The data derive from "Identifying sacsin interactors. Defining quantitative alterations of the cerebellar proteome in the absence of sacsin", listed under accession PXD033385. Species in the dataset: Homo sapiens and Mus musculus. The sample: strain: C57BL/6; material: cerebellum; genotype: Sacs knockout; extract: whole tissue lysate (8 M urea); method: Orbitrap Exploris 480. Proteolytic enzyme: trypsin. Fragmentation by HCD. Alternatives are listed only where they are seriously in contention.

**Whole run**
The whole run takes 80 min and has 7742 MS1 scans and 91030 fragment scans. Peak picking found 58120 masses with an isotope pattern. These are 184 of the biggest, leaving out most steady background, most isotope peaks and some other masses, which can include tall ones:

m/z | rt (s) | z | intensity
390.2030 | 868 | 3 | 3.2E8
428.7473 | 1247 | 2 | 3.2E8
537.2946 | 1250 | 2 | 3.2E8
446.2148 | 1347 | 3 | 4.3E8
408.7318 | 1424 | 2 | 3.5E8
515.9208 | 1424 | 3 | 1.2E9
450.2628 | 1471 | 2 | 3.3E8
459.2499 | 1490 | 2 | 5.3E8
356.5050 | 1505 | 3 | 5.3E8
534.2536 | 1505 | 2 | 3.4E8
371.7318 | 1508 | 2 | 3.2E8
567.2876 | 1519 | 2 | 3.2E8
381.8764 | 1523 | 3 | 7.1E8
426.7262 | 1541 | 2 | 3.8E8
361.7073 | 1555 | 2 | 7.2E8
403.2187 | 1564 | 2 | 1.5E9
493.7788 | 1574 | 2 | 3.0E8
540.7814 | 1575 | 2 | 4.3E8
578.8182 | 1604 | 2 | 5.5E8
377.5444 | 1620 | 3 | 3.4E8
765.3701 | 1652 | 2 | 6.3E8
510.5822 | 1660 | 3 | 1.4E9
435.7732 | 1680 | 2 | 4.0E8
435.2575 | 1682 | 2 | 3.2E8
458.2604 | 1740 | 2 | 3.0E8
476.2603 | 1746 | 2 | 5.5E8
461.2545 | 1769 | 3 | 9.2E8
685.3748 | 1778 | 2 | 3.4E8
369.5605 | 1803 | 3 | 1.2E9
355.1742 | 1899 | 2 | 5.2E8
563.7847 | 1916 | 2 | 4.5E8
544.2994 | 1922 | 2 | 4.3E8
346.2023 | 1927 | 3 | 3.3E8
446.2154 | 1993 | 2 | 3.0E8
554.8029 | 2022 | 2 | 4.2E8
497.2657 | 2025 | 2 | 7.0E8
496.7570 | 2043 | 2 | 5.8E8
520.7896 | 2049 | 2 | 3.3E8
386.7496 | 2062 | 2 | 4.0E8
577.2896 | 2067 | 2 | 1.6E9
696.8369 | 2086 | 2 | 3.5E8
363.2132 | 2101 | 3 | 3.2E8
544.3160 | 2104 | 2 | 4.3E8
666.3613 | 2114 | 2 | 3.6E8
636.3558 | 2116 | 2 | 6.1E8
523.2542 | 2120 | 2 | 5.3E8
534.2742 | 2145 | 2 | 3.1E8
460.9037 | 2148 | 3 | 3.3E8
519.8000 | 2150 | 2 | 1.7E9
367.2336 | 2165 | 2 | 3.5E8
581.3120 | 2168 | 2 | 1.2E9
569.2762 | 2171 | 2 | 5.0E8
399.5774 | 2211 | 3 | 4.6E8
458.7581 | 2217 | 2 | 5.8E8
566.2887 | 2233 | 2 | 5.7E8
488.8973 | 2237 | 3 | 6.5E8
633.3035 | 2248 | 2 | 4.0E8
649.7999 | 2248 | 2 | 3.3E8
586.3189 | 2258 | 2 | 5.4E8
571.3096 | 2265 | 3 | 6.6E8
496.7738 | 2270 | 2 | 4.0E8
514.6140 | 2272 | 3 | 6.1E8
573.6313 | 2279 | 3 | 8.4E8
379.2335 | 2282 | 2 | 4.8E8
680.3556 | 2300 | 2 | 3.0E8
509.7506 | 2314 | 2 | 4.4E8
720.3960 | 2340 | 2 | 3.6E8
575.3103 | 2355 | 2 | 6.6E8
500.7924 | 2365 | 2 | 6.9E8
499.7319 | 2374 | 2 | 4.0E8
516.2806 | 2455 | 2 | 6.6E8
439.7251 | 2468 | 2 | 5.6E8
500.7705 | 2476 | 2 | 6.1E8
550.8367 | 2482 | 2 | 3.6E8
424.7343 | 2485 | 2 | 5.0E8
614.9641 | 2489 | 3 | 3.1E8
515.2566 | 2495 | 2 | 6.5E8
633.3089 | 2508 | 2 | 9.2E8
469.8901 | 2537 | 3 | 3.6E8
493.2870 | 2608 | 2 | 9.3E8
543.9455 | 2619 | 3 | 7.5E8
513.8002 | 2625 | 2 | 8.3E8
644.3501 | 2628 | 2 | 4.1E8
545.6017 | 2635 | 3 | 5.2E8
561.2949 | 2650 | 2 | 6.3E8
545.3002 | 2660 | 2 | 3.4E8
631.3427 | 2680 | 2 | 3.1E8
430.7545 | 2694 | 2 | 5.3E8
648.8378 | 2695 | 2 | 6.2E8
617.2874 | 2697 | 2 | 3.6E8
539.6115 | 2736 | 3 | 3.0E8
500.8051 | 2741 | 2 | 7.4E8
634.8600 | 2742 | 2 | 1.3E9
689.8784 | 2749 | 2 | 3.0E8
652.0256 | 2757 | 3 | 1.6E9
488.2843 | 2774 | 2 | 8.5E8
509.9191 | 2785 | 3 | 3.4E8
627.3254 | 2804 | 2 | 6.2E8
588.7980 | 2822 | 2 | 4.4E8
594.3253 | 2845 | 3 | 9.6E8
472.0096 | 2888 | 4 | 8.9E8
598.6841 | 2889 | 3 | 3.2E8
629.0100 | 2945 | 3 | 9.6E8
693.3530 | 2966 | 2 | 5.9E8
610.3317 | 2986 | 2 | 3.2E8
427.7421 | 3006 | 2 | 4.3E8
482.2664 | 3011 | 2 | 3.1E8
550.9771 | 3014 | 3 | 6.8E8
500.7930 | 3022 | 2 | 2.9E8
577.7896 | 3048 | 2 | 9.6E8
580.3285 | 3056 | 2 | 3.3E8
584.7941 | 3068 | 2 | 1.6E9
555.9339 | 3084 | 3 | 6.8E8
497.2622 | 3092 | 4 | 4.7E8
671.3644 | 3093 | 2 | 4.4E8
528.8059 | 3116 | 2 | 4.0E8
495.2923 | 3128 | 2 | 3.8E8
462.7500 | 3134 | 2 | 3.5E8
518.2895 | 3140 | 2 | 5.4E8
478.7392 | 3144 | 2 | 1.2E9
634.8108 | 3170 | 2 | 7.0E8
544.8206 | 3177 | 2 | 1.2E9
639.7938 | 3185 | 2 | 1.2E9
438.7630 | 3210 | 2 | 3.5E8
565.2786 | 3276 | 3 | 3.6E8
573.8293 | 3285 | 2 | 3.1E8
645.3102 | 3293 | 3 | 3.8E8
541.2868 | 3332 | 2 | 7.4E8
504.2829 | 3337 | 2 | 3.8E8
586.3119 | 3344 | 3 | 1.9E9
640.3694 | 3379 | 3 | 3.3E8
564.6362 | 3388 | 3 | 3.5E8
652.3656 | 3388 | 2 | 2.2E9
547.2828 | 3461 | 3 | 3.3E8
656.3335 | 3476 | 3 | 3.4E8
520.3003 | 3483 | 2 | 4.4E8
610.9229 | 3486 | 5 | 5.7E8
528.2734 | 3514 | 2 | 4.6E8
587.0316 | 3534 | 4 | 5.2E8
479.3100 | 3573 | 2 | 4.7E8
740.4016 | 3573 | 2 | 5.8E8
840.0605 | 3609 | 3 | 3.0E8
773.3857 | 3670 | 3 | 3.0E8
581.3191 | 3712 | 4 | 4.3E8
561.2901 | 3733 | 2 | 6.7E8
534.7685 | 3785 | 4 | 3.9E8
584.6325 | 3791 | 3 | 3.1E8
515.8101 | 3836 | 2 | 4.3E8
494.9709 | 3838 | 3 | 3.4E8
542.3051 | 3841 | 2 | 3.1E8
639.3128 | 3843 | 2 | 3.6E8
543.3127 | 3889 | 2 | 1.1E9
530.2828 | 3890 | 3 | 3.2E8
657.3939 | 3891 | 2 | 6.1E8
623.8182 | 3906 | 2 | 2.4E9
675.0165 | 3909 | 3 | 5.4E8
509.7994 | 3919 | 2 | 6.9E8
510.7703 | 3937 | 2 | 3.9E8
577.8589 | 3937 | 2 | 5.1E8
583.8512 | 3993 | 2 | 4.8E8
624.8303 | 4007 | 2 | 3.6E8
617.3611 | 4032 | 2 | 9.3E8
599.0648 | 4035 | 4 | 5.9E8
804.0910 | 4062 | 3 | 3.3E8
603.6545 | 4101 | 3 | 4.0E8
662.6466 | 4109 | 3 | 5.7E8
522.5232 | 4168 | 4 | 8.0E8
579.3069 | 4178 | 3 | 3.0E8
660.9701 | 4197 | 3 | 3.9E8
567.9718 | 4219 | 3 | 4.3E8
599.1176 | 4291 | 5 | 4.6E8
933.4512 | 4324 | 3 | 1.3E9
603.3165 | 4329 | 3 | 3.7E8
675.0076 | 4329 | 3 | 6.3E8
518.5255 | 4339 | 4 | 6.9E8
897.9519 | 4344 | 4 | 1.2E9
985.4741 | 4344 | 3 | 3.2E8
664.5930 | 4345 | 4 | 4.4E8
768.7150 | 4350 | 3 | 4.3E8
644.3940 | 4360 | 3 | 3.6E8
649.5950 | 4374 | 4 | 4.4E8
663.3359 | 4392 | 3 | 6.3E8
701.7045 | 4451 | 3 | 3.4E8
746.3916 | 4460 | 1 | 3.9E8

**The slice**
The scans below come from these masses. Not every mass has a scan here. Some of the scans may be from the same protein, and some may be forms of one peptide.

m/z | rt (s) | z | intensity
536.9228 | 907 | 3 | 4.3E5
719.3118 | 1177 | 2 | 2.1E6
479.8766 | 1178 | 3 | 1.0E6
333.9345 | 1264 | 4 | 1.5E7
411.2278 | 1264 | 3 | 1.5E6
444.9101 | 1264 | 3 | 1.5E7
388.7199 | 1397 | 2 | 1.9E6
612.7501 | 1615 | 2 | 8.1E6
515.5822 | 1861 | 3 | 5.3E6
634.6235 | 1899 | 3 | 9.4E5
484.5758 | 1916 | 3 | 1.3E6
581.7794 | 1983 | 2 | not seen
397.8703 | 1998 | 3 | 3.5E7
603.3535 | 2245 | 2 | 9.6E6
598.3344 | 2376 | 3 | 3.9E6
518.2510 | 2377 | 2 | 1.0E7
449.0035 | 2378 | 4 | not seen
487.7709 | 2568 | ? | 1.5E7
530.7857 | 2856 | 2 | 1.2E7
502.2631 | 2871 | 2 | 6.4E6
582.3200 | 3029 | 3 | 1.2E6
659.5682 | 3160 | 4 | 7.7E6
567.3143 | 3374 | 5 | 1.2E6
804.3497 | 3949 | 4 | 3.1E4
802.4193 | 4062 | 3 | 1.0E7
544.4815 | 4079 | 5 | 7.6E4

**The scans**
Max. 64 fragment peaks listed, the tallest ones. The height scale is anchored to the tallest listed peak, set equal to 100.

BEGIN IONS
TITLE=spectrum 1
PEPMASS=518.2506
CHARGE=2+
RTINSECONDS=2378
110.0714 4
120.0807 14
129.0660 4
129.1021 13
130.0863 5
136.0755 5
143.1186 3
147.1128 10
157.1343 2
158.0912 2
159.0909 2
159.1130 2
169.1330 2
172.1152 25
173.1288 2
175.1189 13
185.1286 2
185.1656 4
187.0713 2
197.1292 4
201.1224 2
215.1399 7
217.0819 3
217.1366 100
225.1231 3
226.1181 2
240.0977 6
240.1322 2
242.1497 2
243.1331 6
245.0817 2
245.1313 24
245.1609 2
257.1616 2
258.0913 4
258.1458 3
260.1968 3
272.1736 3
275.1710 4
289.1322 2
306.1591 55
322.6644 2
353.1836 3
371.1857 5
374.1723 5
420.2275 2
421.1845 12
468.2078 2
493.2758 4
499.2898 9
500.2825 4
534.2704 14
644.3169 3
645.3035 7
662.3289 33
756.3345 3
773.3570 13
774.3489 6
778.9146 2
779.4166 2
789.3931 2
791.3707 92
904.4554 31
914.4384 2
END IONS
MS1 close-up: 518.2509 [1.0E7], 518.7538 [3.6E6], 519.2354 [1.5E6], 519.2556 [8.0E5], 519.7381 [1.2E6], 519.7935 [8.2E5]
Assignments: 175.1189 -> y(1) +R | 306.1591 -> y(2) +M | 421.1845 -> y(3) +D | 534.2704 -> y(4) +L | 662.3289 -> y(5) +Q | 791.3707 -> y(6) +E | 904.4554 -> y(7) +L | 245.1313 -> b(2) +ML | 374.1723 -> b(3) +E | 158.0912 -> y(1)-NH3 | 289.1322 -> y(2)-NH3 | 644.3169 -> y(5)-H2O | 645.3035 -> y(5)-NH3 | 322.6644 -> y(5)-H2O++ | 773.3570 -> y(6)-H2O | 774.3489 -> y(6)-NH3 | 217.1366 -> a(2) | 215.1399 -> int LE-CO | 225.1231 -> int LE-H2O | 242.1497 -> int QL | 243.1331 -> int LE
Candidate peptides:
1. MLEQLDMR, probability 99%

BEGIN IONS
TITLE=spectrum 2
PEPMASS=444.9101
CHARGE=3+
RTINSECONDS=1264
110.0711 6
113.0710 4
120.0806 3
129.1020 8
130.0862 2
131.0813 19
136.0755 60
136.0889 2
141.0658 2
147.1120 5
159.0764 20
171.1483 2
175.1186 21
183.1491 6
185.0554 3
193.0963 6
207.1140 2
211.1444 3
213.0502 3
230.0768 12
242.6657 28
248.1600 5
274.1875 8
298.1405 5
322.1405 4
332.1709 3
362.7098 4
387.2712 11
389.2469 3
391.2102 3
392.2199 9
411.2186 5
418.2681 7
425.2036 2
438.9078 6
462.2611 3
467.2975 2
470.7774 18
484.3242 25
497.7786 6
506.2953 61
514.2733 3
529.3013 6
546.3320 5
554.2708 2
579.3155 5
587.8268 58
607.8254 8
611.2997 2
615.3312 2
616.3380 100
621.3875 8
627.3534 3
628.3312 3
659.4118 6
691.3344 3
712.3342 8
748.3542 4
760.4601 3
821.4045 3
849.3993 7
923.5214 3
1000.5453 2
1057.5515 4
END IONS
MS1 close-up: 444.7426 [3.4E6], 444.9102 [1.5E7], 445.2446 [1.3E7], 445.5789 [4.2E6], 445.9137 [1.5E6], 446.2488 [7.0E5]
Assignments: 175.1186 -> y(1) +R | 274.1875 -> y(2) +V | 387.2712 -> y(3) +L | 484.3242 -> y(4) +P | 242.6657 -> y(4)++ | 621.3875 -> y(5) +H | 389.2469 -> y(6)++ +R | 470.7774 -> y(7)++ +Y | 506.2953 -> y(8)++ +A | 587.8268 -> y(9)++ +Y | 392.2199 -> y(9)+++ | 616.3380 -> y(10)++ +G | 159.0764 -> b(2) +TG | 322.1405 -> b(3) +Y | 712.3342 -> b(6) +AYR | 849.3993 -> b(7) +H | 425.2036 -> b(7)++ | 467.2975 -> y(4)-NH3 | 760.4601 -> y(6)-NH3 | 923.5214 -> y(7)-NH3 | 462.2611 -> y(7)-NH3++ | 497.7786 -> y(8)-NH3++ | 579.3155 -> y(9)-NH3++ | 607.8254 -> y(10)-NH3++ | 141.0658 -> b(2)-H2O | 131.0813 -> a(2) | 821.4045 -> a(7) | 438.9078 -> precursor-H2O+++ | 183.1491 -> int PL-CO | 211.1444 -> int PL | 391.2102 -> int AYR | 554.2708 -> int YAYR | 110.0711 -> H immonium | 136.0755 -> Y immonium
Candidate peptides:
1. TGYAYRHPLVR, probability 99%

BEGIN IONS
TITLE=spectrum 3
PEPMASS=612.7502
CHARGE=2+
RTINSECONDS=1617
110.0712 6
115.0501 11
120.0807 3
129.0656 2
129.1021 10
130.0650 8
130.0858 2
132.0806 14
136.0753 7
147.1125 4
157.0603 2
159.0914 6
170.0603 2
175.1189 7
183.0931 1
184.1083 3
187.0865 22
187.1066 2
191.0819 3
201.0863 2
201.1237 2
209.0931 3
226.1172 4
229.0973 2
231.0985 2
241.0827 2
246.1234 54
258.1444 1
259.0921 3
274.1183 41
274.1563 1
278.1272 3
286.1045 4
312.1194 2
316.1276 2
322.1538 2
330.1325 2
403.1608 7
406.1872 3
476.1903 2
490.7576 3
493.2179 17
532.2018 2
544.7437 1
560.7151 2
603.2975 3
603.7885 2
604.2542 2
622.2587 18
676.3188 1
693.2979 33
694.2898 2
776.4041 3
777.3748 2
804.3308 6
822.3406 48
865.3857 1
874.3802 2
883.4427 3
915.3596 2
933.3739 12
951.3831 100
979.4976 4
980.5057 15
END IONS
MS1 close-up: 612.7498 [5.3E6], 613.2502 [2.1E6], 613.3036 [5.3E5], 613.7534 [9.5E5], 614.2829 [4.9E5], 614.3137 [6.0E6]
Assignments: 175.1189 -> y(1) +R | 278.1272 -> y(2) +C | 406.1872 -> y(3) +Q | 493.2179 -> y(4) +S | 622.2587 -> y(5) +E | 693.2979 -> y(6) +A | 822.3406 -> y(7) +E | 951.3831 -> y(8) +E | 476.1903 -> y(8)++ | 274.1183 -> b(2) +SW | 403.1608 -> b(3) +E | 532.2018 -> b(4) +E | 604.2542 -> y(5)-H2O | 804.3308 -> y(7)-H2O | 933.3739 -> y(8)-H2O | 246.1234 -> a(2) | 201.0863 -> int EA | 231.0985 -> int EE-CO | 241.0827 -> int EE-H2O | 259.0921 -> int EE | 316.1276 -> int WE | 159.0914 -> W immonium
Candidate peptides:
1. SWEEAESQCR, probability 99%

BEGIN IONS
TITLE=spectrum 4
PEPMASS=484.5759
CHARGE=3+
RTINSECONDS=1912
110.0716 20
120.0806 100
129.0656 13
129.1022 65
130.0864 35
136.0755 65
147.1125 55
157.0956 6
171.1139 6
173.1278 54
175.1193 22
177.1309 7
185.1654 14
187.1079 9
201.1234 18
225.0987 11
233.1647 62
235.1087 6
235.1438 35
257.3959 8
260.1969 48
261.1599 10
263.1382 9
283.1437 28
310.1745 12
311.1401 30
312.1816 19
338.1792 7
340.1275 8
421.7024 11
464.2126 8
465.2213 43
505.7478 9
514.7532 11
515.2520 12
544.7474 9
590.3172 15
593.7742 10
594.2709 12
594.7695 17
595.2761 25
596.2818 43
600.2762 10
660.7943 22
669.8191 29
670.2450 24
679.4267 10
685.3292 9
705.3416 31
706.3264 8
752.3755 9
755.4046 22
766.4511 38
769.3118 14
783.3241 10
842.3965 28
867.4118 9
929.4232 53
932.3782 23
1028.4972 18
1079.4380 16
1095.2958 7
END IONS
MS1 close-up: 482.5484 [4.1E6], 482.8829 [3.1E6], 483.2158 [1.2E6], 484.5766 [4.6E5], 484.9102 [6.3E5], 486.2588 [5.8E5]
Assignments: 147.1125 -> y(1) +K | 260.1969 -> y(2) +L | 590.3172 -> y(5) +SQD | 705.3416 -> y(6) +D | 842.3965 -> y(7) +H | 421.7024 -> y(7)++ | 929.4232 -> y(8) +S | 465.2213 -> y(8)++ | 1028.4972 -> y(9) +V | 514.7532 -> y(9)++ | 596.2818 -> y(10)++ +Y | 669.8191 -> y(11)++ +F | 261.1599 -> b(2) +IF | 129.1022 -> y(1)-H2O | 130.0864 -> y(1)-NH3 | 505.7478 -> y(9)-H2O++ | 233.1647 -> a(2) | 187.1079 -> int VS | 225.0987 -> int SH | 235.1438 -> int YV-CO | 263.1382 -> int YV | 283.1437 -> int FY-CO | 311.1401 -> int FY | 340.1275 -> int SHD | 110.0716 -> H immonium | 120.0806 -> F immonium | 136.0755 -> Y immonium | 515.2520 -> y(9)++ isotope
Candidate peptides:
1. IFYVSHDSQDLK, probability 99%

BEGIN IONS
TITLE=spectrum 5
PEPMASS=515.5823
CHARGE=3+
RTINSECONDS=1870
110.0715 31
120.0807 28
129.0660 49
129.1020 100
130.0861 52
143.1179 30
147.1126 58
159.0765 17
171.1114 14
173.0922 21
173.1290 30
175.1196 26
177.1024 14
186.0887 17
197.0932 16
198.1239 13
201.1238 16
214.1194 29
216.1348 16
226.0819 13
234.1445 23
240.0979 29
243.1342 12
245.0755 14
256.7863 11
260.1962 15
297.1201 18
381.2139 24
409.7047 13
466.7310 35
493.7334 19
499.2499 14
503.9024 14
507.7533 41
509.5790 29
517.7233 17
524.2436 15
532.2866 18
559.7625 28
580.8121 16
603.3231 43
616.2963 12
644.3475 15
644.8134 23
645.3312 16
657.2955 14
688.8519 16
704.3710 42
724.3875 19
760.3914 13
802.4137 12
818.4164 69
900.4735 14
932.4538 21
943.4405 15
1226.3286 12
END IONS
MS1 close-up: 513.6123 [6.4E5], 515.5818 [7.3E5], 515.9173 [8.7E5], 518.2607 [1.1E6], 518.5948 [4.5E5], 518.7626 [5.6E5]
Assignments: 147.1126 -> y(1) +K | 234.1445 -> y(2) +S | 381.2139 -> y(3) +F | 760.3914 -> y(6) +HEL | 559.7625 -> y(9)++ +DEN | 616.2963 -> y(10)++ +L | 644.8134 -> y(11)++ +G | 129.1020 -> y(1)-H2O | 130.0861 -> y(1)-NH3 | 216.1348 -> y(2)-H2O | 493.7334 -> y(8)-NH3++ | 240.0979 -> b(2)-NH3 | 297.1201 -> b(3)-NH3 | 524.2436 -> b(5)-H2O | 509.5790 -> precursor-H2O+++ | 110.0715 -> H immonium | 120.0807 -> F immonium
Candidate peptides:
1. QQGLDENHELFSK, probability 99%

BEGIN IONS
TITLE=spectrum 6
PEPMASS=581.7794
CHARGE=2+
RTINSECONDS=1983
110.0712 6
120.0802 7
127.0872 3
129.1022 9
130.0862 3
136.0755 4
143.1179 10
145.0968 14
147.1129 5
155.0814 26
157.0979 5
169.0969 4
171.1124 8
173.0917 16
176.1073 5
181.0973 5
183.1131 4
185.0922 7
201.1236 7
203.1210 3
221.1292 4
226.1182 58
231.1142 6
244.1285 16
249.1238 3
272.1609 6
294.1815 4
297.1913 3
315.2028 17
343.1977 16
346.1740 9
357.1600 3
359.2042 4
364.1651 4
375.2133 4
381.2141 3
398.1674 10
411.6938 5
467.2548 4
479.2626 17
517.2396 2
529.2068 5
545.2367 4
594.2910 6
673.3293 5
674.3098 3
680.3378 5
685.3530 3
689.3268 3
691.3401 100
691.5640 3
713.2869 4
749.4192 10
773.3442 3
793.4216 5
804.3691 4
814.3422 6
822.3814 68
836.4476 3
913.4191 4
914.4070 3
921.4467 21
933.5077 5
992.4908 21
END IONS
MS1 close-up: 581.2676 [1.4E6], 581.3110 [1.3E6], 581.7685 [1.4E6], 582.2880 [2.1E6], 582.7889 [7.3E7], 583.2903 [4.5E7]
Assignments: no assignments
Candidate peptides: no reliable match

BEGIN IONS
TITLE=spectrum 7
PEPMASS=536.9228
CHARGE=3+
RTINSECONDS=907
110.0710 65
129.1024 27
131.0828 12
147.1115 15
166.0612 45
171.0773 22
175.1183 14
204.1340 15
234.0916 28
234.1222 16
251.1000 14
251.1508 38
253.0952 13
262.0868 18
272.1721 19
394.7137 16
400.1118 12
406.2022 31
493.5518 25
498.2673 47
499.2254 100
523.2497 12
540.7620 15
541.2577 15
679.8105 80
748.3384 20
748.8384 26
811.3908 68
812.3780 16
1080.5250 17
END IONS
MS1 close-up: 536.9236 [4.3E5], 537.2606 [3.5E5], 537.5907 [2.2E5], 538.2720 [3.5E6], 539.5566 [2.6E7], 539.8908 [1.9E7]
Assignments: 147.1115 -> y(1) +K | 204.1340 -> y(2) +G | 394.7137 -> y(6)++ | 1080.5250 -> y(8) +YE | 540.7620 -> y(8)++ | 679.8105 -> y(10)++ +DY | 748.3384 -> y(11)++ +H | 499.2254 -> y(11)+++ | 251.1508 -> b(2) +IH | 129.1024 -> y(1)-H2O | 110.0710 -> H immonium | 748.8384 -> y(11)++ isotope
Candidate peptides:
1. IHDYYEHRYQGK, probability 99%

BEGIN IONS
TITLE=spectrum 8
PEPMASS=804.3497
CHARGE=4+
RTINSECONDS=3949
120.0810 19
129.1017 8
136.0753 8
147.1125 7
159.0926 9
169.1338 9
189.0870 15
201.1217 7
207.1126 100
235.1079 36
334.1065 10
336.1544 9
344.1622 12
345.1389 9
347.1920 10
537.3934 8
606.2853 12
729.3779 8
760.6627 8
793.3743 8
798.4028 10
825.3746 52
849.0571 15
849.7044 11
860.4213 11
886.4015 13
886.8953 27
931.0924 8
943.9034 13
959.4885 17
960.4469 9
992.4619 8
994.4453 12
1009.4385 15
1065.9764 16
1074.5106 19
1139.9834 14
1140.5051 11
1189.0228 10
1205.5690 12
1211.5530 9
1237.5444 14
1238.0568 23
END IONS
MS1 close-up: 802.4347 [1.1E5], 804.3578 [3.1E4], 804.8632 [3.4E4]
Assignments: 860.4213 -> y(7) | 959.4885 -> y(8) +V | 1074.5106 -> y(9) +D | 1211.5530 -> y(10) +H | 606.2853 -> y(10)++ | 886.4015 -> y(15)++ | 943.9034 -> y(16)++ +N[Deamidated] | 1009.4385 -> y(17)++ +M | 1065.9764 -> y(18)++ +I | 235.1079 -> b(2) +SF | 336.1544 -> b(3) +T | 207.1126 -> a(2) | 189.0870 -> int TS | 334.1065 -> int M[Oxidation]DA | 120.0810 -> F immonium | 886.8953 -> y(15)++ isotope
Candidate peptides:
1. SFTSM[Oxidation]DAPVMIMN[Deamidated]GKDEMHDVEDELAQR selected as M+1, probability 90%

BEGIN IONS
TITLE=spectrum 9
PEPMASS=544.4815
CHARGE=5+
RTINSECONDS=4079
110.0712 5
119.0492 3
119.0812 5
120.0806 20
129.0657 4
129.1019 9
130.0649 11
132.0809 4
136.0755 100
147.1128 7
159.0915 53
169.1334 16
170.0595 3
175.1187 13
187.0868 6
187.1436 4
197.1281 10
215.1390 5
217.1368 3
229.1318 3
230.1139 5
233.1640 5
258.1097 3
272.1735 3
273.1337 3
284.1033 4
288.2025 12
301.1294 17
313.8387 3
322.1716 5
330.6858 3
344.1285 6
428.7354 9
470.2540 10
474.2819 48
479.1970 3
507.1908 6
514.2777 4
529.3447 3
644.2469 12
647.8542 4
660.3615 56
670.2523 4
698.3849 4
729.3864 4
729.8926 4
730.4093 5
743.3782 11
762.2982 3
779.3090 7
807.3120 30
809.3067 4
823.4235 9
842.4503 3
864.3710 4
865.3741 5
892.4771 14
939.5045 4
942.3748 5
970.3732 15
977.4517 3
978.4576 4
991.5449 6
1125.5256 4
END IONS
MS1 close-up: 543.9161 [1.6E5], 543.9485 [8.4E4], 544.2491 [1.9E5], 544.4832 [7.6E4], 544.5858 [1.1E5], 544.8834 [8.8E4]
Assignments: 175.1187 -> y(1) +R | 288.2025 -> y(2) +L | 743.3782 -> y(7) | 842.4503 -> y(8) +V | 939.5045 -> y(9) +P | 313.8387 -> y(9)+++ | 129.0657 -> b(2) +GA | 258.1097 -> b(3) +E | 470.2540 -> b(5) +IV | 230.1139 -> a(3) | 110.0712 -> H immonium | 120.0806 -> F immonium
Candidate peptides:
1. GAEIVADTFRDFAVSTVPVSGSSHLR, probability 90%
Probably co-isolated: YHPMDYYWWLR/3 at m/z 543.92, with 301.1294 -> b(2) | 474.2819 -> y(3) | 644.2469 -> b(5) | 660.3615 -> y(4) | 807.3120 -> b(6) | 823.4235 -> y(5) | 970.3732 -> b(7)

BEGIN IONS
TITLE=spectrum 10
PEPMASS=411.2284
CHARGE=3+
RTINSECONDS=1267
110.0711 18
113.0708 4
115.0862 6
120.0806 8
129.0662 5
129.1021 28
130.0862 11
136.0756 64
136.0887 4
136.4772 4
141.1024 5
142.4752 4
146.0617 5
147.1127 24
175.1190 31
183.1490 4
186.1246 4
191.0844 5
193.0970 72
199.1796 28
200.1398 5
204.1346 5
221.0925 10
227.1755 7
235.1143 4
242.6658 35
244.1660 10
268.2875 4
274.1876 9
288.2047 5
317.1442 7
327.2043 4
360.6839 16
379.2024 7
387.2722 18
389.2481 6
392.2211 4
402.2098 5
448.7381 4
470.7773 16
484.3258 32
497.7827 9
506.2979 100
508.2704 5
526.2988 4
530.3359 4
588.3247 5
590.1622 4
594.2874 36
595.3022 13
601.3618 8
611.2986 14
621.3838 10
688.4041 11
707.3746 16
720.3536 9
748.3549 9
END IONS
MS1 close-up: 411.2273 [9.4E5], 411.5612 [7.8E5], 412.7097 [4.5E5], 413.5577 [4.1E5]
Against scan 2, this peptide measures about 101.05 Da lighter. The two peak together, so the shorter may have broken off the longer in the ion source. Shared peaks include scan 2's y(3), y(4), y(4)++, y(5), y(6)++, y(7)++, y(8)++ and y(9)+++. Moved by the same mass: that scan's b(3) to 221.0925 (b(2) here), b(6) to 611.2986 (b(5) here), b(7) to 748.3549 (b(6) here).
Assignments: 175.1190 -> y(1) +R | 274.1876 -> y(2) +V | 387.2722 -> y(3) +L | 484.3258 -> y(4) +P | 242.6658 -> y(4)++ | 621.3838 -> y(5) +H | 389.2481 -> y(6)++ +R | 470.7773 -> y(7)++ +Y | 506.2979 -> y(8)++ +A | 392.2211 -> y(9)+++ +Y | 221.0925 -> b(2) +GY | 611.2986 -> b(5) +AYR | 748.3549 -> b(6) +H | 497.7827 -> y(8)-NH3++ | 193.0970 -> a(2) | 110.0711 -> H immonium | 136.0756 -> Y immonium
Candidate peptides:
1. GYAYRHPLVR, probability 99%

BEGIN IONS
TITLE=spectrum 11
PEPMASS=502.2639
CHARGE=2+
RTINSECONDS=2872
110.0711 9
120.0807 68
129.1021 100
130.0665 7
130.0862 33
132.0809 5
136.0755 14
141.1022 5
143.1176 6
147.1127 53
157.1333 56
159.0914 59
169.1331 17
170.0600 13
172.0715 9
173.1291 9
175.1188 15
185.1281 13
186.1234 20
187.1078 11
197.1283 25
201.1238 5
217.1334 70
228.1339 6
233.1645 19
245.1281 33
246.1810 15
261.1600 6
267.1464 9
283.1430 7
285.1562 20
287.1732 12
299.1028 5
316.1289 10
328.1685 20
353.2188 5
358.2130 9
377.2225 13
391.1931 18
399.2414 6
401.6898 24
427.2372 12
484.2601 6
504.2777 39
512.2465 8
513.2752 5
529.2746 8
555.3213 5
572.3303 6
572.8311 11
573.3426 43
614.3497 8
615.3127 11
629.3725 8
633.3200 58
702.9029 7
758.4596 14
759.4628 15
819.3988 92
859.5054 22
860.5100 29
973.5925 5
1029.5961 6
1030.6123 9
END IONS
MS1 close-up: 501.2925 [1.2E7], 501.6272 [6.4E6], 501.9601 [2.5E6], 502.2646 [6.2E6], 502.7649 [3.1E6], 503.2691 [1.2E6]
Assignments: 175.1188 -> y(1) +R | 391.1931 -> y(3) +SE | 504.2777 -> y(4) +L | 633.3200 -> y(5) +E | 819.3988 -> y(6) +W | 185.1281 -> b(2) +AL | 615.3127 -> y(5)-H2O | 401.6898 -> y(6)-NH3++ | 157.1333 -> a(2) | 159.0914 -> W immonium
Candidate peptides:
1. ALWELSER, probability 99%

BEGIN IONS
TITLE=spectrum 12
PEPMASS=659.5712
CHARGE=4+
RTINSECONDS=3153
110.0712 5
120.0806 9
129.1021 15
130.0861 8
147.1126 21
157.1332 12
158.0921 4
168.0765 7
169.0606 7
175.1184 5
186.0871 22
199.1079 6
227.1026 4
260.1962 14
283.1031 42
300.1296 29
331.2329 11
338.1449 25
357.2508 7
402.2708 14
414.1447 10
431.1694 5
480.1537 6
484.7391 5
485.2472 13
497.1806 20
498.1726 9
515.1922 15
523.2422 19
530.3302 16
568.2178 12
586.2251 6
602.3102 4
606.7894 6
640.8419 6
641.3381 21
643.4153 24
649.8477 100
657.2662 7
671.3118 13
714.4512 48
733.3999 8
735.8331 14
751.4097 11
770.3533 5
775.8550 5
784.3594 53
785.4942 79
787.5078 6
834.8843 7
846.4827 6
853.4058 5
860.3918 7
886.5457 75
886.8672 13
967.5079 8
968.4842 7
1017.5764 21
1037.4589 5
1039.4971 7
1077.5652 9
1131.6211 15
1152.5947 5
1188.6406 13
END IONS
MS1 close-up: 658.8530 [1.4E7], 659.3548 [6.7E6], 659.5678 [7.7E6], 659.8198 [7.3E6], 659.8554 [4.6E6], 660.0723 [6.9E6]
Assignments: 175.1184 -> y(1) +R | 485.2472 -> y(7)++ | 606.7894 -> y(9)++ +QD | 671.3118 -> y(10)++ +E | 735.8331 -> y(11)++ +E | 784.3594 -> y(12)++ +P | 523.2422 -> y(12)+++ | 834.8843 -> y(13)++ +T | 751.4097 -> b(8) | 967.5079 -> b(10) +IC | 158.0921 -> y(1)-NH3 | 733.3999 -> b(8)-H2O | 846.4827 -> b(9)-H2O | 157.1332 -> a(2) | 110.0712 -> H immonium | 120.0806 -> F immonium
Candidate peptides:
1. ALGAHLTSICTPEEQDFVNDRYR, probability 90%

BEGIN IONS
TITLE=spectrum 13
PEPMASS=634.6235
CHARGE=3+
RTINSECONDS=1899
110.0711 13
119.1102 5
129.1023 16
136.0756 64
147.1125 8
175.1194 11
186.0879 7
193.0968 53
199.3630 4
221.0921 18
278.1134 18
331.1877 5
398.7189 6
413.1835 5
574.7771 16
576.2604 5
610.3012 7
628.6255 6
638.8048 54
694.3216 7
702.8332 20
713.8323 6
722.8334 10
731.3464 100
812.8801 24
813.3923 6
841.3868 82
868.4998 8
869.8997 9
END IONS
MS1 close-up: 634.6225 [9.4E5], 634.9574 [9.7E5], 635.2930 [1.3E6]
Assignments: 175.1194 -> y(1) +R | 574.7771 -> y(10)++ | 610.3012 -> y(11)++ +A | 638.8048 -> y(12)++ +G | 702.8332 -> y(13)++ +Q | 731.3464 -> y(14)++ +G | 812.8801 -> y(15)++ +Y | 841.3868 -> y(16)++ +G | 221.0921 -> b(2) +GY | 278.1134 -> b(3) +G | 694.3216 -> y(13)-NH3++ | 722.8334 -> y(14)-NH3++ | 193.0968 -> a(2) | 628.6255 -> precursor-H2O+++ | 186.0879 -> int GQ | 136.0756 -> Y immonium
Candidate peptides:
1. GYGYGQGAGTLNMDRGER, probability 90%

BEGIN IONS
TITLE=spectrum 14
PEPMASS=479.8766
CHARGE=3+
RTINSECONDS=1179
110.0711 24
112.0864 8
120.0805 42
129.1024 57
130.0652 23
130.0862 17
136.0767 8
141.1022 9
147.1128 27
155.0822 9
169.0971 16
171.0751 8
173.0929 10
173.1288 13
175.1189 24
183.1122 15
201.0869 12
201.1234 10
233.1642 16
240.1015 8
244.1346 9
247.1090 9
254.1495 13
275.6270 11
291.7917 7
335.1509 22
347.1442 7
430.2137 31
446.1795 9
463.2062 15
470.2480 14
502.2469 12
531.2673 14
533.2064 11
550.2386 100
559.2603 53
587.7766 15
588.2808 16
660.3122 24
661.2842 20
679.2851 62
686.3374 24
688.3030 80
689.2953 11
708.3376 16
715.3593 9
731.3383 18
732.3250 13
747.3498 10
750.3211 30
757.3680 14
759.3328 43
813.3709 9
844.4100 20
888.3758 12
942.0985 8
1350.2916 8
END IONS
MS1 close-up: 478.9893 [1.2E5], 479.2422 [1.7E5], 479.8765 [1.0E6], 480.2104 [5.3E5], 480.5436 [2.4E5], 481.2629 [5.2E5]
Assignments: 175.1189 -> y(1) +R | 335.1509 -> y(2) +C[Carbamidomethyl] | 463.2062 -> y(3) +Q | 550.2386 -> y(4) +S | 275.6270 -> y(4)++ | 679.2851 -> y(5) +E | 750.3211 -> y(6) +A | 430.2137 -> b(3) +RSW | 559.2603 -> b(4) +E | 688.3030 -> b(5) +E | 759.3328 -> b(6) +A | 888.3758 -> b(7) +E | 446.1795 -> y(3)-NH3 | 533.2064 -> y(4)-NH3 | 661.2842 -> y(5)-H2O | 531.2673 -> a(4) | 660.3122 -> a(5) | 173.0929 -> int EA-CO | 201.0869 -> int EA | 112.0864 -> R-NH3 immonium
Candidate peptides:
1. RSWEEAESQC[Carbamidomethyl]R, probability 99%

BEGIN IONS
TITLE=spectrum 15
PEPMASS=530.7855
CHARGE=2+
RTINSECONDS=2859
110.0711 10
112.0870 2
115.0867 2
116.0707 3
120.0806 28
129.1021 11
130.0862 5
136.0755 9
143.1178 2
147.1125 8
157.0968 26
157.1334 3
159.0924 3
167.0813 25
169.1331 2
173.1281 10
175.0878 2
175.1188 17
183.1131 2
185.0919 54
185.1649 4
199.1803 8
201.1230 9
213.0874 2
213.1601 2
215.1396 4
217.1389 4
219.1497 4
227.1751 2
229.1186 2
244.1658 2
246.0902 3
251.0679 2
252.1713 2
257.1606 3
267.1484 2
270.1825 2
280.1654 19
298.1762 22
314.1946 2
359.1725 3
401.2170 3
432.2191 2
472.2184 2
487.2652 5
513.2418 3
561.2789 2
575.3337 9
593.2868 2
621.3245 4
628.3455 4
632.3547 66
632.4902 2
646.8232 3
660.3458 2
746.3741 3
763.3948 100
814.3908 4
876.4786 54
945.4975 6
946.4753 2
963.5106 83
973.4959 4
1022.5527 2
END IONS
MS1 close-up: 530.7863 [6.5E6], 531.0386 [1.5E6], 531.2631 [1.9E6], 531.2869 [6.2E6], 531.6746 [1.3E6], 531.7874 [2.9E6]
Assignments: 175.1188 -> y(1) +R | 575.3337 -> y(5) | 632.3547 -> y(6) +G | 763.3948 -> y(7) +M | 876.4786 -> y(8) +I | 963.5106 -> y(9) +S | 185.0919 -> b(2) +PS | 298.1762 -> b(3) +I | 257.1606 -> y(2)-NH3 | 746.3741 -> y(7)-NH3 | 945.4975 -> y(9)-H2O | 946.4753 -> y(9)-NH3 | 167.0813 -> b(2)-H2O | 280.1654 -> b(3)-H2O | 157.0968 -> a(2) | 270.1825 -> a(3) | 173.1281 -> int SI-CO | 183.1131 -> int SI-H2O | 185.1649 -> int IV-CO | 201.1230 -> int SI | 213.1601 -> int IV | 246.0902 -> int MGG | 359.1725 -> int IMGG | 112.0870 -> R-NH3 immonium
Candidate peptides:
1. PSIMGGMIVR, probability 99%

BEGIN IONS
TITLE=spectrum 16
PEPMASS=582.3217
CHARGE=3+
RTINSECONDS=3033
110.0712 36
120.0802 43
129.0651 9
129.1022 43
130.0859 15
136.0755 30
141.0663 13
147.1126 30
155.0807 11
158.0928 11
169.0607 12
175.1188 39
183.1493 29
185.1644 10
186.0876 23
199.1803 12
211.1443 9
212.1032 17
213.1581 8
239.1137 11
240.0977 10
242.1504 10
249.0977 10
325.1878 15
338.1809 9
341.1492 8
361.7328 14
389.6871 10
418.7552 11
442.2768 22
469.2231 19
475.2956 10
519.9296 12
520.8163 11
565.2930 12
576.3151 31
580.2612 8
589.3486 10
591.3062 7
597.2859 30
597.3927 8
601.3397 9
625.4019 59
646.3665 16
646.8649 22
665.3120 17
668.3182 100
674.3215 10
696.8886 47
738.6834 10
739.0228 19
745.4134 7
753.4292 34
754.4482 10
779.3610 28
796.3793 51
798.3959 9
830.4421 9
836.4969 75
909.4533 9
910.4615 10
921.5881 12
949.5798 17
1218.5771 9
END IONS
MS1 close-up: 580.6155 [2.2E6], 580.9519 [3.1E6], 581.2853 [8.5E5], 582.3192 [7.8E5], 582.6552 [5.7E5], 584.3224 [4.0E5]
Assignments: 175.1188 -> y(1) +R | 338.1809 -> y(2) +Y | 469.2231 -> y(3) +M | 597.2859 -> y(4) +Q | 668.3182 -> y(5) +A | 796.3793 -> y(6) +Q | 909.4533 -> y(7) +L | 625.4019 -> b(5) | 361.7328 -> b(6)++ +P | 836.4969 -> b(7) +N | 418.7552 -> b(7)++ | 949.5798 -> b(8) +L | 475.2956 -> b(8)++ | 158.0928 -> y(1)-NH3 | 580.2612 -> y(4)-NH3 | 779.3610 -> y(6)-NH3 | 199.1803 -> a(2) | 921.5881 -> a(8) | 576.3151 -> precursor-H2O+++ | 212.1032 -> int PN | 242.1504 -> int LQ | 325.1878 -> int PNL | 136.0755 -> Y immonium | 910.4615 -> y(7) isotope
Candidate peptides:
1. LLRLEPNLQAQMYR, probability 99%

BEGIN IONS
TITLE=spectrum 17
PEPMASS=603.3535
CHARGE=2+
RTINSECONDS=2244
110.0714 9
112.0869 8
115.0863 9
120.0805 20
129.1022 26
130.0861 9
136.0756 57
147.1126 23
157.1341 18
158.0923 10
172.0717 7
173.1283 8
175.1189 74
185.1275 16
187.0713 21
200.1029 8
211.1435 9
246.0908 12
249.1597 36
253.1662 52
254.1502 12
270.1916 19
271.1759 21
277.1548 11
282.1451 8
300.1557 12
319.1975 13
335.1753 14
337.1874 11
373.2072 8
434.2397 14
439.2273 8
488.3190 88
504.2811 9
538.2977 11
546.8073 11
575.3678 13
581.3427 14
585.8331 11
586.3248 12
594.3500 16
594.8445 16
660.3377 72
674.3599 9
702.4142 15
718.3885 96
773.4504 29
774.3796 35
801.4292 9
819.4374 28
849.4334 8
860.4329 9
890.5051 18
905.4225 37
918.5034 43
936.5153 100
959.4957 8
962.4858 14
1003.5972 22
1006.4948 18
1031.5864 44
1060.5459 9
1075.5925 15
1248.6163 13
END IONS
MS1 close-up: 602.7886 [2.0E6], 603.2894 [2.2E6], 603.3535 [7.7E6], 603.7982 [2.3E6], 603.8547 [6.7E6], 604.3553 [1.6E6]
Assignments: 175.1189 -> y(1) +R | 488.3190 -> y(4) +TVL | 702.4142 -> y(6) +VD | 773.4504 -> y(7) +A | 936.5153 -> y(8) +Y | 546.8073 -> y(9)++ +R | 270.1916 -> b(2) +LR | 718.3885 -> b(6) | 819.4374 -> b(7) +T | 918.5034 -> b(8) +V | 1031.5864 -> b(9) +L | 158.0923 -> y(1)-NH3 | 271.1759 -> y(2)-NH3 | 1075.5925 -> y(9)-NH3 | 538.2977 -> y(9)-NH3++ | 253.1662 -> b(2)-NH3 | 801.4292 -> b(7)-H2O | 890.5051 -> a(8) | 1003.5972 -> a(9) | 594.3500 -> precursor-H2O++ | 594.8445 -> precursor-NH3++ | 112.0869 -> R-NH3 immonium | 136.0756 -> Y immonium
Candidate peptides:
1. LRYAVDTVLR, probability 99%

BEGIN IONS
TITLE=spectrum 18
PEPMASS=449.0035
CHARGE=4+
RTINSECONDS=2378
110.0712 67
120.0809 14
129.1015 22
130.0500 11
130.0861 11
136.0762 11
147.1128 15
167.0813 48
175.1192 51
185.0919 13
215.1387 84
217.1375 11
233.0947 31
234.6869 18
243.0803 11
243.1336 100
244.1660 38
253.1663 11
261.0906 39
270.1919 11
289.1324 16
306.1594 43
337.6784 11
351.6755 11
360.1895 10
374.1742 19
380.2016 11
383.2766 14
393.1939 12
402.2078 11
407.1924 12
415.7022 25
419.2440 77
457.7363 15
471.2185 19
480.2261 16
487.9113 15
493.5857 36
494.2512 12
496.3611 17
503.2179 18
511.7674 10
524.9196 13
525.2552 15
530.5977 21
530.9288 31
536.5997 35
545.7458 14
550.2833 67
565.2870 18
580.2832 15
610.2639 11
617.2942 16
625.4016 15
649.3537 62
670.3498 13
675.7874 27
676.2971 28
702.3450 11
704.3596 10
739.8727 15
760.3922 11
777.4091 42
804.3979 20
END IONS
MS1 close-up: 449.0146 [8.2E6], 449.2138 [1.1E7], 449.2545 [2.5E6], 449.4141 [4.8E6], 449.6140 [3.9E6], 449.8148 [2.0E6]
Assignments: 147.1128 -> y(1) +K | 670.3498 -> y(6) | 270.1919 -> b(2) +IR | 383.2766 -> b(3) +L | 496.3611 -> b(4) +L | 625.4016 -> b(5) +E | 129.1015 -> y(1)-H2O | 130.0861 -> y(1)-NH3 | 511.7674 -> y(9)-NH3++ | 253.1663 -> b(2)-NH3 | 110.0712 -> H immonium
Candidate peptides:
1. IRLLEEQLQHEVASK, probability 90%
Probably co-isolated: LEMEMEAARHEHQVMLMR/5 at m/z 449.01, with 175.1192 -> y(1) | 243.1336 -> b(2) | 306.1594 -> y(2) | 374.1742 -> b(3) | 419.2440 -> y(3) | 503.2179 -> b(4) | 550.2833 -> y(4) | 649.3537 -> y(5) | 777.4091 -> y(6)

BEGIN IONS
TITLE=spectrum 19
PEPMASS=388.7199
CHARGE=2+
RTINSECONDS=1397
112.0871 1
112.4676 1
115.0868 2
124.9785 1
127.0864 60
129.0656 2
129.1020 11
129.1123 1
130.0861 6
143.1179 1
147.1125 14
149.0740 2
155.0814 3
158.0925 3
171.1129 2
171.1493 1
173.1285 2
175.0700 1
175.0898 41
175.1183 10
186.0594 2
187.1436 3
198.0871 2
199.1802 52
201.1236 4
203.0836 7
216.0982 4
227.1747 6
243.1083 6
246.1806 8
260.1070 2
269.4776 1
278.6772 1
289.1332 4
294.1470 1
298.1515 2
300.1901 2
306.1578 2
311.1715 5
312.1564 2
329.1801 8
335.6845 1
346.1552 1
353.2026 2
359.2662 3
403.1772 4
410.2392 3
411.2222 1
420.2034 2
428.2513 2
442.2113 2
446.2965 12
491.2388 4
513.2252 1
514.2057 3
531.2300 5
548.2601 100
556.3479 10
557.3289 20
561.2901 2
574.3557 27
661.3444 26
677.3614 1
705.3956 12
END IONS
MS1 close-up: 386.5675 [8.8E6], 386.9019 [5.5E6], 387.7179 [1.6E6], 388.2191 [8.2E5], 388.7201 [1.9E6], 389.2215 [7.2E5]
Assignments: 147.1125 -> y(1) +K | 246.1806 -> y(2) +V | 359.2662 -> y(3) +L | 446.2965 -> y(4) +S | 574.3557 -> y(5) +Q | 705.3956 -> y(6) +M | 353.2026 -> y(6)++ | 203.0836 -> b(2) +AM | 129.1020 -> y(1)-H2O | 130.0861 -> y(1)-NH3 | 556.3479 -> y(5)-H2O | 557.3289 -> y(5)-NH3 | 278.6772 -> y(5)-H2O++ | 175.0898 -> a(2) | 300.1901 -> int SLV | 311.1715 -> int QSL-H2O | 329.1801 -> int QSL | 428.2513 -> int QSLV
Candidate peptides:
1. AMQSLVK, probability 99%
Probably co-isolated: IIGANMR/2 at m/z 387.72, with 175.1183 -> y(1) | 227.1747 -> b(2) | 306.1578 -> y(2) | 420.2034 -> y(3) | 491.2388 -> y(4) | 548.2601 -> y(5) | 661.3444 -> y(6)

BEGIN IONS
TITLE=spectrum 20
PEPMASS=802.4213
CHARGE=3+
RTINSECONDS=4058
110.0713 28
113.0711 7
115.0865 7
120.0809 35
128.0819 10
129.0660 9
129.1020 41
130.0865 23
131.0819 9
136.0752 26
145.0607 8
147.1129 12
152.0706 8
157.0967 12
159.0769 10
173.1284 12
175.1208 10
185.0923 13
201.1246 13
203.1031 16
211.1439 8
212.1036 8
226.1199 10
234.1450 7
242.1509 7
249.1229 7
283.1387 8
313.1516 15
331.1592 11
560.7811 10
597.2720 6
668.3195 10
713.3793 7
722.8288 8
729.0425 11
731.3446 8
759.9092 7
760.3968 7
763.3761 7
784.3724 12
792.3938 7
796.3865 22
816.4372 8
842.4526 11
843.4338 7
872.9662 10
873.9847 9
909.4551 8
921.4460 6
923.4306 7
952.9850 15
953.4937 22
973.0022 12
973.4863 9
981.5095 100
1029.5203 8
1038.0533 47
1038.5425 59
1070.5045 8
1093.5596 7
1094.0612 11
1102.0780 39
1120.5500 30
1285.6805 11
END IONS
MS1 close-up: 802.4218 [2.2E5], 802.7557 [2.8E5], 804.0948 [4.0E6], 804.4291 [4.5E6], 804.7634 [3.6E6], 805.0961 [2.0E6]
Against scan 16, the neutral mass is about 660.30 Da heavier. Shared peaks include that scan's y(1), y(4), y(5), y(6) and y(7). Shifted by that mass: scan 16's b(5) to 1285.6805 (b(11) here).
Assignments: 175.1208 -> y(1) +R | 597.2720 -> y(4) +QMY | 668.3195 -> y(5) +A | 796.3865 -> y(6) +Q | 909.4551 -> y(7) +L | 1120.5500 -> y(9) +PN | 560.7811 -> y(9)++ | 759.9092 -> y(12)++ +RLE | 816.4372 -> y(13)++ +L | 872.9662 -> y(14)++ +L | 952.9850 -> y(15)++ +C[Carbamidomethyl] | 981.5095 -> y(16)++ +G | 1038.0533 -> y(17)++ +I | 1102.0780 -> y(18)++ +Q | 203.1031 -> b(2) +TT | 331.1592 -> b(3) +Q | 1285.6805 -> b(11) | 973.0022 -> y(16)-NH3++ | 1029.5203 -> y(17)-NH3++ | 1093.5596 -> y(18)-NH3++ | 185.0923 -> b(2)-H2O | 313.1516 -> b(3)-H2O | 212.1036 -> int PN | 242.1509 -> int QI | 136.0752 -> Y immonium | 953.4937 -> y(15)++ isotope | 1094.0612 -> y(18)-NH3++ isotope
Candidate peptides:
1. TTQIGC[Carbamidomethyl]LLRLEPNLQAQMYR, probability 99%

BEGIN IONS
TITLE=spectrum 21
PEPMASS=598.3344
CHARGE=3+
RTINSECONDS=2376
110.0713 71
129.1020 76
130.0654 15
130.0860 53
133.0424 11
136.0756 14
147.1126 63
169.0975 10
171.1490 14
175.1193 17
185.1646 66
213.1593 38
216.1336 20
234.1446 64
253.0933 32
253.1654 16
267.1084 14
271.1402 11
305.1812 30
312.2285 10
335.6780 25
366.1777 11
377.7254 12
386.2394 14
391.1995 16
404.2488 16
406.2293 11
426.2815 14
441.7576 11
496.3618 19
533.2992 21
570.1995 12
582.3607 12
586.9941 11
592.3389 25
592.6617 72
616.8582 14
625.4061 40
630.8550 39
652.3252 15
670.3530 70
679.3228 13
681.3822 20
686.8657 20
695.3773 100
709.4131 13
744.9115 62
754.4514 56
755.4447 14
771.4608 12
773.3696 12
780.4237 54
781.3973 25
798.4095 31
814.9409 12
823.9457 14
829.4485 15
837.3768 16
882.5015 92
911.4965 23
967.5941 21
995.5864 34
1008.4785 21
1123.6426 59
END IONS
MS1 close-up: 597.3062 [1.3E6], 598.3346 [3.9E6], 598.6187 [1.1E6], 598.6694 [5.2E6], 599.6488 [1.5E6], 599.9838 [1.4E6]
The same neutral mass as scan 18, in a different charge state and at about the same time. Shared peaks include that scan's b(4), b(5), y(1) and y(6).
Assignments: 147.1126 -> y(1) +K | 234.1446 -> y(2) +S | 305.1812 -> y(3) +A | 404.2488 -> y(4) +V | 533.2992 -> y(5) +E | 670.3530 -> y(6) +H | 335.6780 -> y(6)++ | 798.4095 -> y(7) +Q | 911.4965 -> y(8) +L | 496.3618 -> b(4) | 625.4061 -> b(5) +E | 754.4514 -> b(6) +E | 377.7254 -> b(6)++ | 882.5015 -> b(7) +Q | 441.7576 -> b(7)++ | 995.5864 -> b(8) +L | 1123.6426 -> b(9) +Q | 630.8550 -> b(10)++ +H | 695.3773 -> b(11)++ +E | 744.9115 -> b(12)++ +V | 780.4237 -> b(13)++ +A | 823.9457 -> b(14)++ +S | 129.1020 -> y(1)-H2O | 130.0860 -> y(1)-NH3 | 216.1336 -> y(2)-H2O | 386.2394 -> y(4)-H2O | 391.1995 -> y(7)-NH3++ | 253.1654 -> b(2)-NH3 | 686.8657 -> b(11)-NH3++ | 814.9409 -> b(14)-H2O++ | 967.5941 -> a(8) | 592.3389 -> precursor-H2O+++ | 592.6617 -> precursor-NH3+++ | 267.1084 -> int HE | 366.1777 -> int HEV | 110.0713 -> H immonium
Candidate peptides:
1. IRLLEEQLQHEVASK, probability 99%

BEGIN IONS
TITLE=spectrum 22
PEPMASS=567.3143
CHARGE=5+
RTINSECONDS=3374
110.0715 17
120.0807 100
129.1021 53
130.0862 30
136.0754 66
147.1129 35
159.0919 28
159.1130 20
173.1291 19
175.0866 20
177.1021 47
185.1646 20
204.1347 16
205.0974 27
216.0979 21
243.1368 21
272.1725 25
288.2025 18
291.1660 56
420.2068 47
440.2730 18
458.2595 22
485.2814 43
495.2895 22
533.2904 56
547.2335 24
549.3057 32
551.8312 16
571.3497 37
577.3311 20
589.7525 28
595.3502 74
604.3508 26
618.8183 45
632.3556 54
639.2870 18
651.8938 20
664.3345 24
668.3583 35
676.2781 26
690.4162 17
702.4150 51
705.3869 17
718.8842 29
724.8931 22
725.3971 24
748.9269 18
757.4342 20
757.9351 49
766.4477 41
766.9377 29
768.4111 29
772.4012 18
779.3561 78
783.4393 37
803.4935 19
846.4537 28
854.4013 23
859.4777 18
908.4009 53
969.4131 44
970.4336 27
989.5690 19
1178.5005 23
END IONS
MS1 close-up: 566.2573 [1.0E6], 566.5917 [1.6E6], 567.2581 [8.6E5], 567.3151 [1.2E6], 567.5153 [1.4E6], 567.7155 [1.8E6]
Assignments: 147.1129 -> y(1) +K | 440.2730 -> y(3) +HR | 577.3311 -> y(4) +H | 690.4162 -> y(5) +I | 803.4935 -> y(6) +L | 989.5690 -> y(7) +W | 495.2895 -> y(7)++ | 551.8312 -> y(8)++ +L | 595.3502 -> y(9)++ +S | 651.8938 -> y(10)++ +L | 702.4150 -> y(11)++ +T | 766.4477 -> y(12)++ +Q | 458.2595 -> b(4) | 571.3497 -> b(5) +L | 129.1021 -> y(1)-H2O | 130.0862 -> y(1)-NH3 | 757.4342 -> y(12)-H2O++ | 757.9351 -> y(12)-NH3++ | 110.0715 -> H immonium | 159.0919 -> W immonium
Candidate peptides:
1. KLSELSNSQQSVQTLSLWLIHHRK, probability 99%
Probably co-isolated: TTTNEELEDMLESGK/3 at m/z 566.26, with 204.1347 -> y(2) | 291.1660 -> y(3) | 420.2068 -> y(4) | 533.2904 -> y(5) | 547.2335 -> b(5) | 664.3345 -> y(6) | 676.2781 -> b(6) | 779.3561 -> y(7) | 908.4009 -> y(8)

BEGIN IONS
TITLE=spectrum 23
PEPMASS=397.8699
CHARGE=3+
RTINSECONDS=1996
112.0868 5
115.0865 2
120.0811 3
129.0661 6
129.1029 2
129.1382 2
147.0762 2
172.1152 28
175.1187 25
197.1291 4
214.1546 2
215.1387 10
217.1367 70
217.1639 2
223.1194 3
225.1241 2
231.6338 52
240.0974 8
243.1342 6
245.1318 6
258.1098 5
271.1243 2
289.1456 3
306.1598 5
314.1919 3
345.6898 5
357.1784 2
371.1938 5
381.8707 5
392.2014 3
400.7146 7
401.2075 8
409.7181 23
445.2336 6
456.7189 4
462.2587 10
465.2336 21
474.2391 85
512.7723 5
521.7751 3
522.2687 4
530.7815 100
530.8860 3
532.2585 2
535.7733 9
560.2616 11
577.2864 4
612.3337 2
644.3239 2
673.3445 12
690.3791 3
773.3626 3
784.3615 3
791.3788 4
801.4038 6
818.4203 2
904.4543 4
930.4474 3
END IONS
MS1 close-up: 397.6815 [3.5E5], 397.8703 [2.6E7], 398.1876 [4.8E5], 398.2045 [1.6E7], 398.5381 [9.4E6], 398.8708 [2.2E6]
Compared with scan 1, this peptide measures about 156.10 Da heavier. Recurring here: scan 1's b(2) and y(1). Shifted by that mass: scan 1's y(2) to 462.2587 (y(3) here), y(3) to 577.2864 (y(4) here).
Assignments: 175.1187 -> y(1) +R | 462.2587 -> y(3) +MR | 231.6338 -> y(3)++ | 577.2864 -> y(4) +D | 289.1456 -> y(4)++ | 345.6898 -> y(5)++ +L | 409.7181 -> y(6)++ +Q | 474.2391 -> y(7)++ +E | 530.7815 -> y(8)++ +L | 245.1318 -> b(2) +ML | 314.1919 -> y(2)-NH3 | 445.2336 -> y(3)-NH3 | 223.1194 -> y(3)-NH3++ | 560.2616 -> y(4)-NH3 | 673.3445 -> y(5)-NH3 | 801.4038 -> y(6)-NH3 | 400.7146 -> y(6)-H2O++ | 401.2075 -> y(6)-NH3++ | 930.4474 -> y(7)-NH3 | 465.2336 -> y(7)-H2O++ | 521.7751 -> y(8)-H2O++ | 522.2687 -> y(8)-NH3++ | 217.1367 -> a(2) | 215.1387 -> int LE-CO | 225.1241 -> int LE-H2O | 240.0974 -> int EQ-H2O | 243.1342 -> int LE | 258.1098 -> int EQ | 357.1784 -> int QLD | 371.1938 -> int LEQ | 112.0868 -> R-NH3 immonium
Candidate peptides:
1. MLEQLDMRR, probability 99%

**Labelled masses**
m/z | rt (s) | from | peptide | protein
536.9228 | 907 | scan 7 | IHDYYEHRYQGK | Hcn1 (or a close relative)
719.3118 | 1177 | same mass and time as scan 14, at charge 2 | RSWEEAESQC[Carbamidomethyl]R | Bcan
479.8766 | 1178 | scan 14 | RSWEEAESQC[Carbamidomethyl]R | Bcan
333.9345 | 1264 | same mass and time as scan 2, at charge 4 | TGYAYRHPLVR | Add3
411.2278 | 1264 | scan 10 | GYAYRHPLVR | Add3
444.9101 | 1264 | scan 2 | TGYAYRHPLVR | Add3
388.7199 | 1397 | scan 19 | AMQSLVK | Chmp3
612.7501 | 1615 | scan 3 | SWEEAESQCR | Bcan
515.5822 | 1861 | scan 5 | QQGLDENHELFSK | a variant or close relative of Add3
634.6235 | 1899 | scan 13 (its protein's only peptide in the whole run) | GYGYGQGAGTLNMDRGER | Csrp2 (rests on one peptide)
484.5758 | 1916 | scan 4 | IFYVSHDSQDLK | Nos1ap
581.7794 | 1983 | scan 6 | unknown | -
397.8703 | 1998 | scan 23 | MLEQLDMRR | Ddx39b (or a close relative)
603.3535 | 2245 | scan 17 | LRYAVDTVLR | Bcan
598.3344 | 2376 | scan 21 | IRLLEEQLQHEVASK | Ktn1
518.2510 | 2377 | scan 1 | MLEQLDMR | Ddx39b (or a close relative)
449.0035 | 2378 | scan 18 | IRLLEEQLQHEVASK | Ktn1
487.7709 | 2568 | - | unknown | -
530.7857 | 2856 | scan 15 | PSIMGGMIVR | Atp5po
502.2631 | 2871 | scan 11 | ALWELSER | Wwox
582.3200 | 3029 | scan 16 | LLRLEPNLQAQMYR | Ap2a2
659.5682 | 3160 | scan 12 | ALGAHLTSICTPEEQDFVNDRYR | Bcan
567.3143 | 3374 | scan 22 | KLSELSNSQQSVQTLSLWLIHHRK | Rprd1a (or a close relative)
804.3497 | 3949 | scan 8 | SFTSM[Oxidation]DAPVMIMN[Deamidated]GKDEMHDVEDELAQR selected as M+1 | Add3
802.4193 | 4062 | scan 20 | TTQIGC[Carbamidomethyl]LLRLEPNLQAQMYR | Ap2a2
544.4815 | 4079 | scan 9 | GAEIVADTFRDFAVSTVPVSGSSHLR | Ddah2

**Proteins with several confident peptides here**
- Scans 1 and 23: 2 peptides of Spliceosome RNA helicase Ddx39b (Ddx39b, Q9Z1N5). These scans cover residues 201-209 of its 428 residues. Each could also come from a close relative.
- Scans 2, 5, 8 and 10: 4 peptides of Gamma-adducin (Add3, Q9QYB5) or of its close relatives.
- Scans 3, 12, 14 and 17: 4 peptides of Brevican core protein (Bcan, Q61361). These scans cover residues 683-716 and 808-817 of its 883 residues.
- Scans 16 and 20: 2 peptides of AP-2 complex subunit alpha-2 (Ap2a2, P17427). These scans cover residues 897-916 of its 938 residues.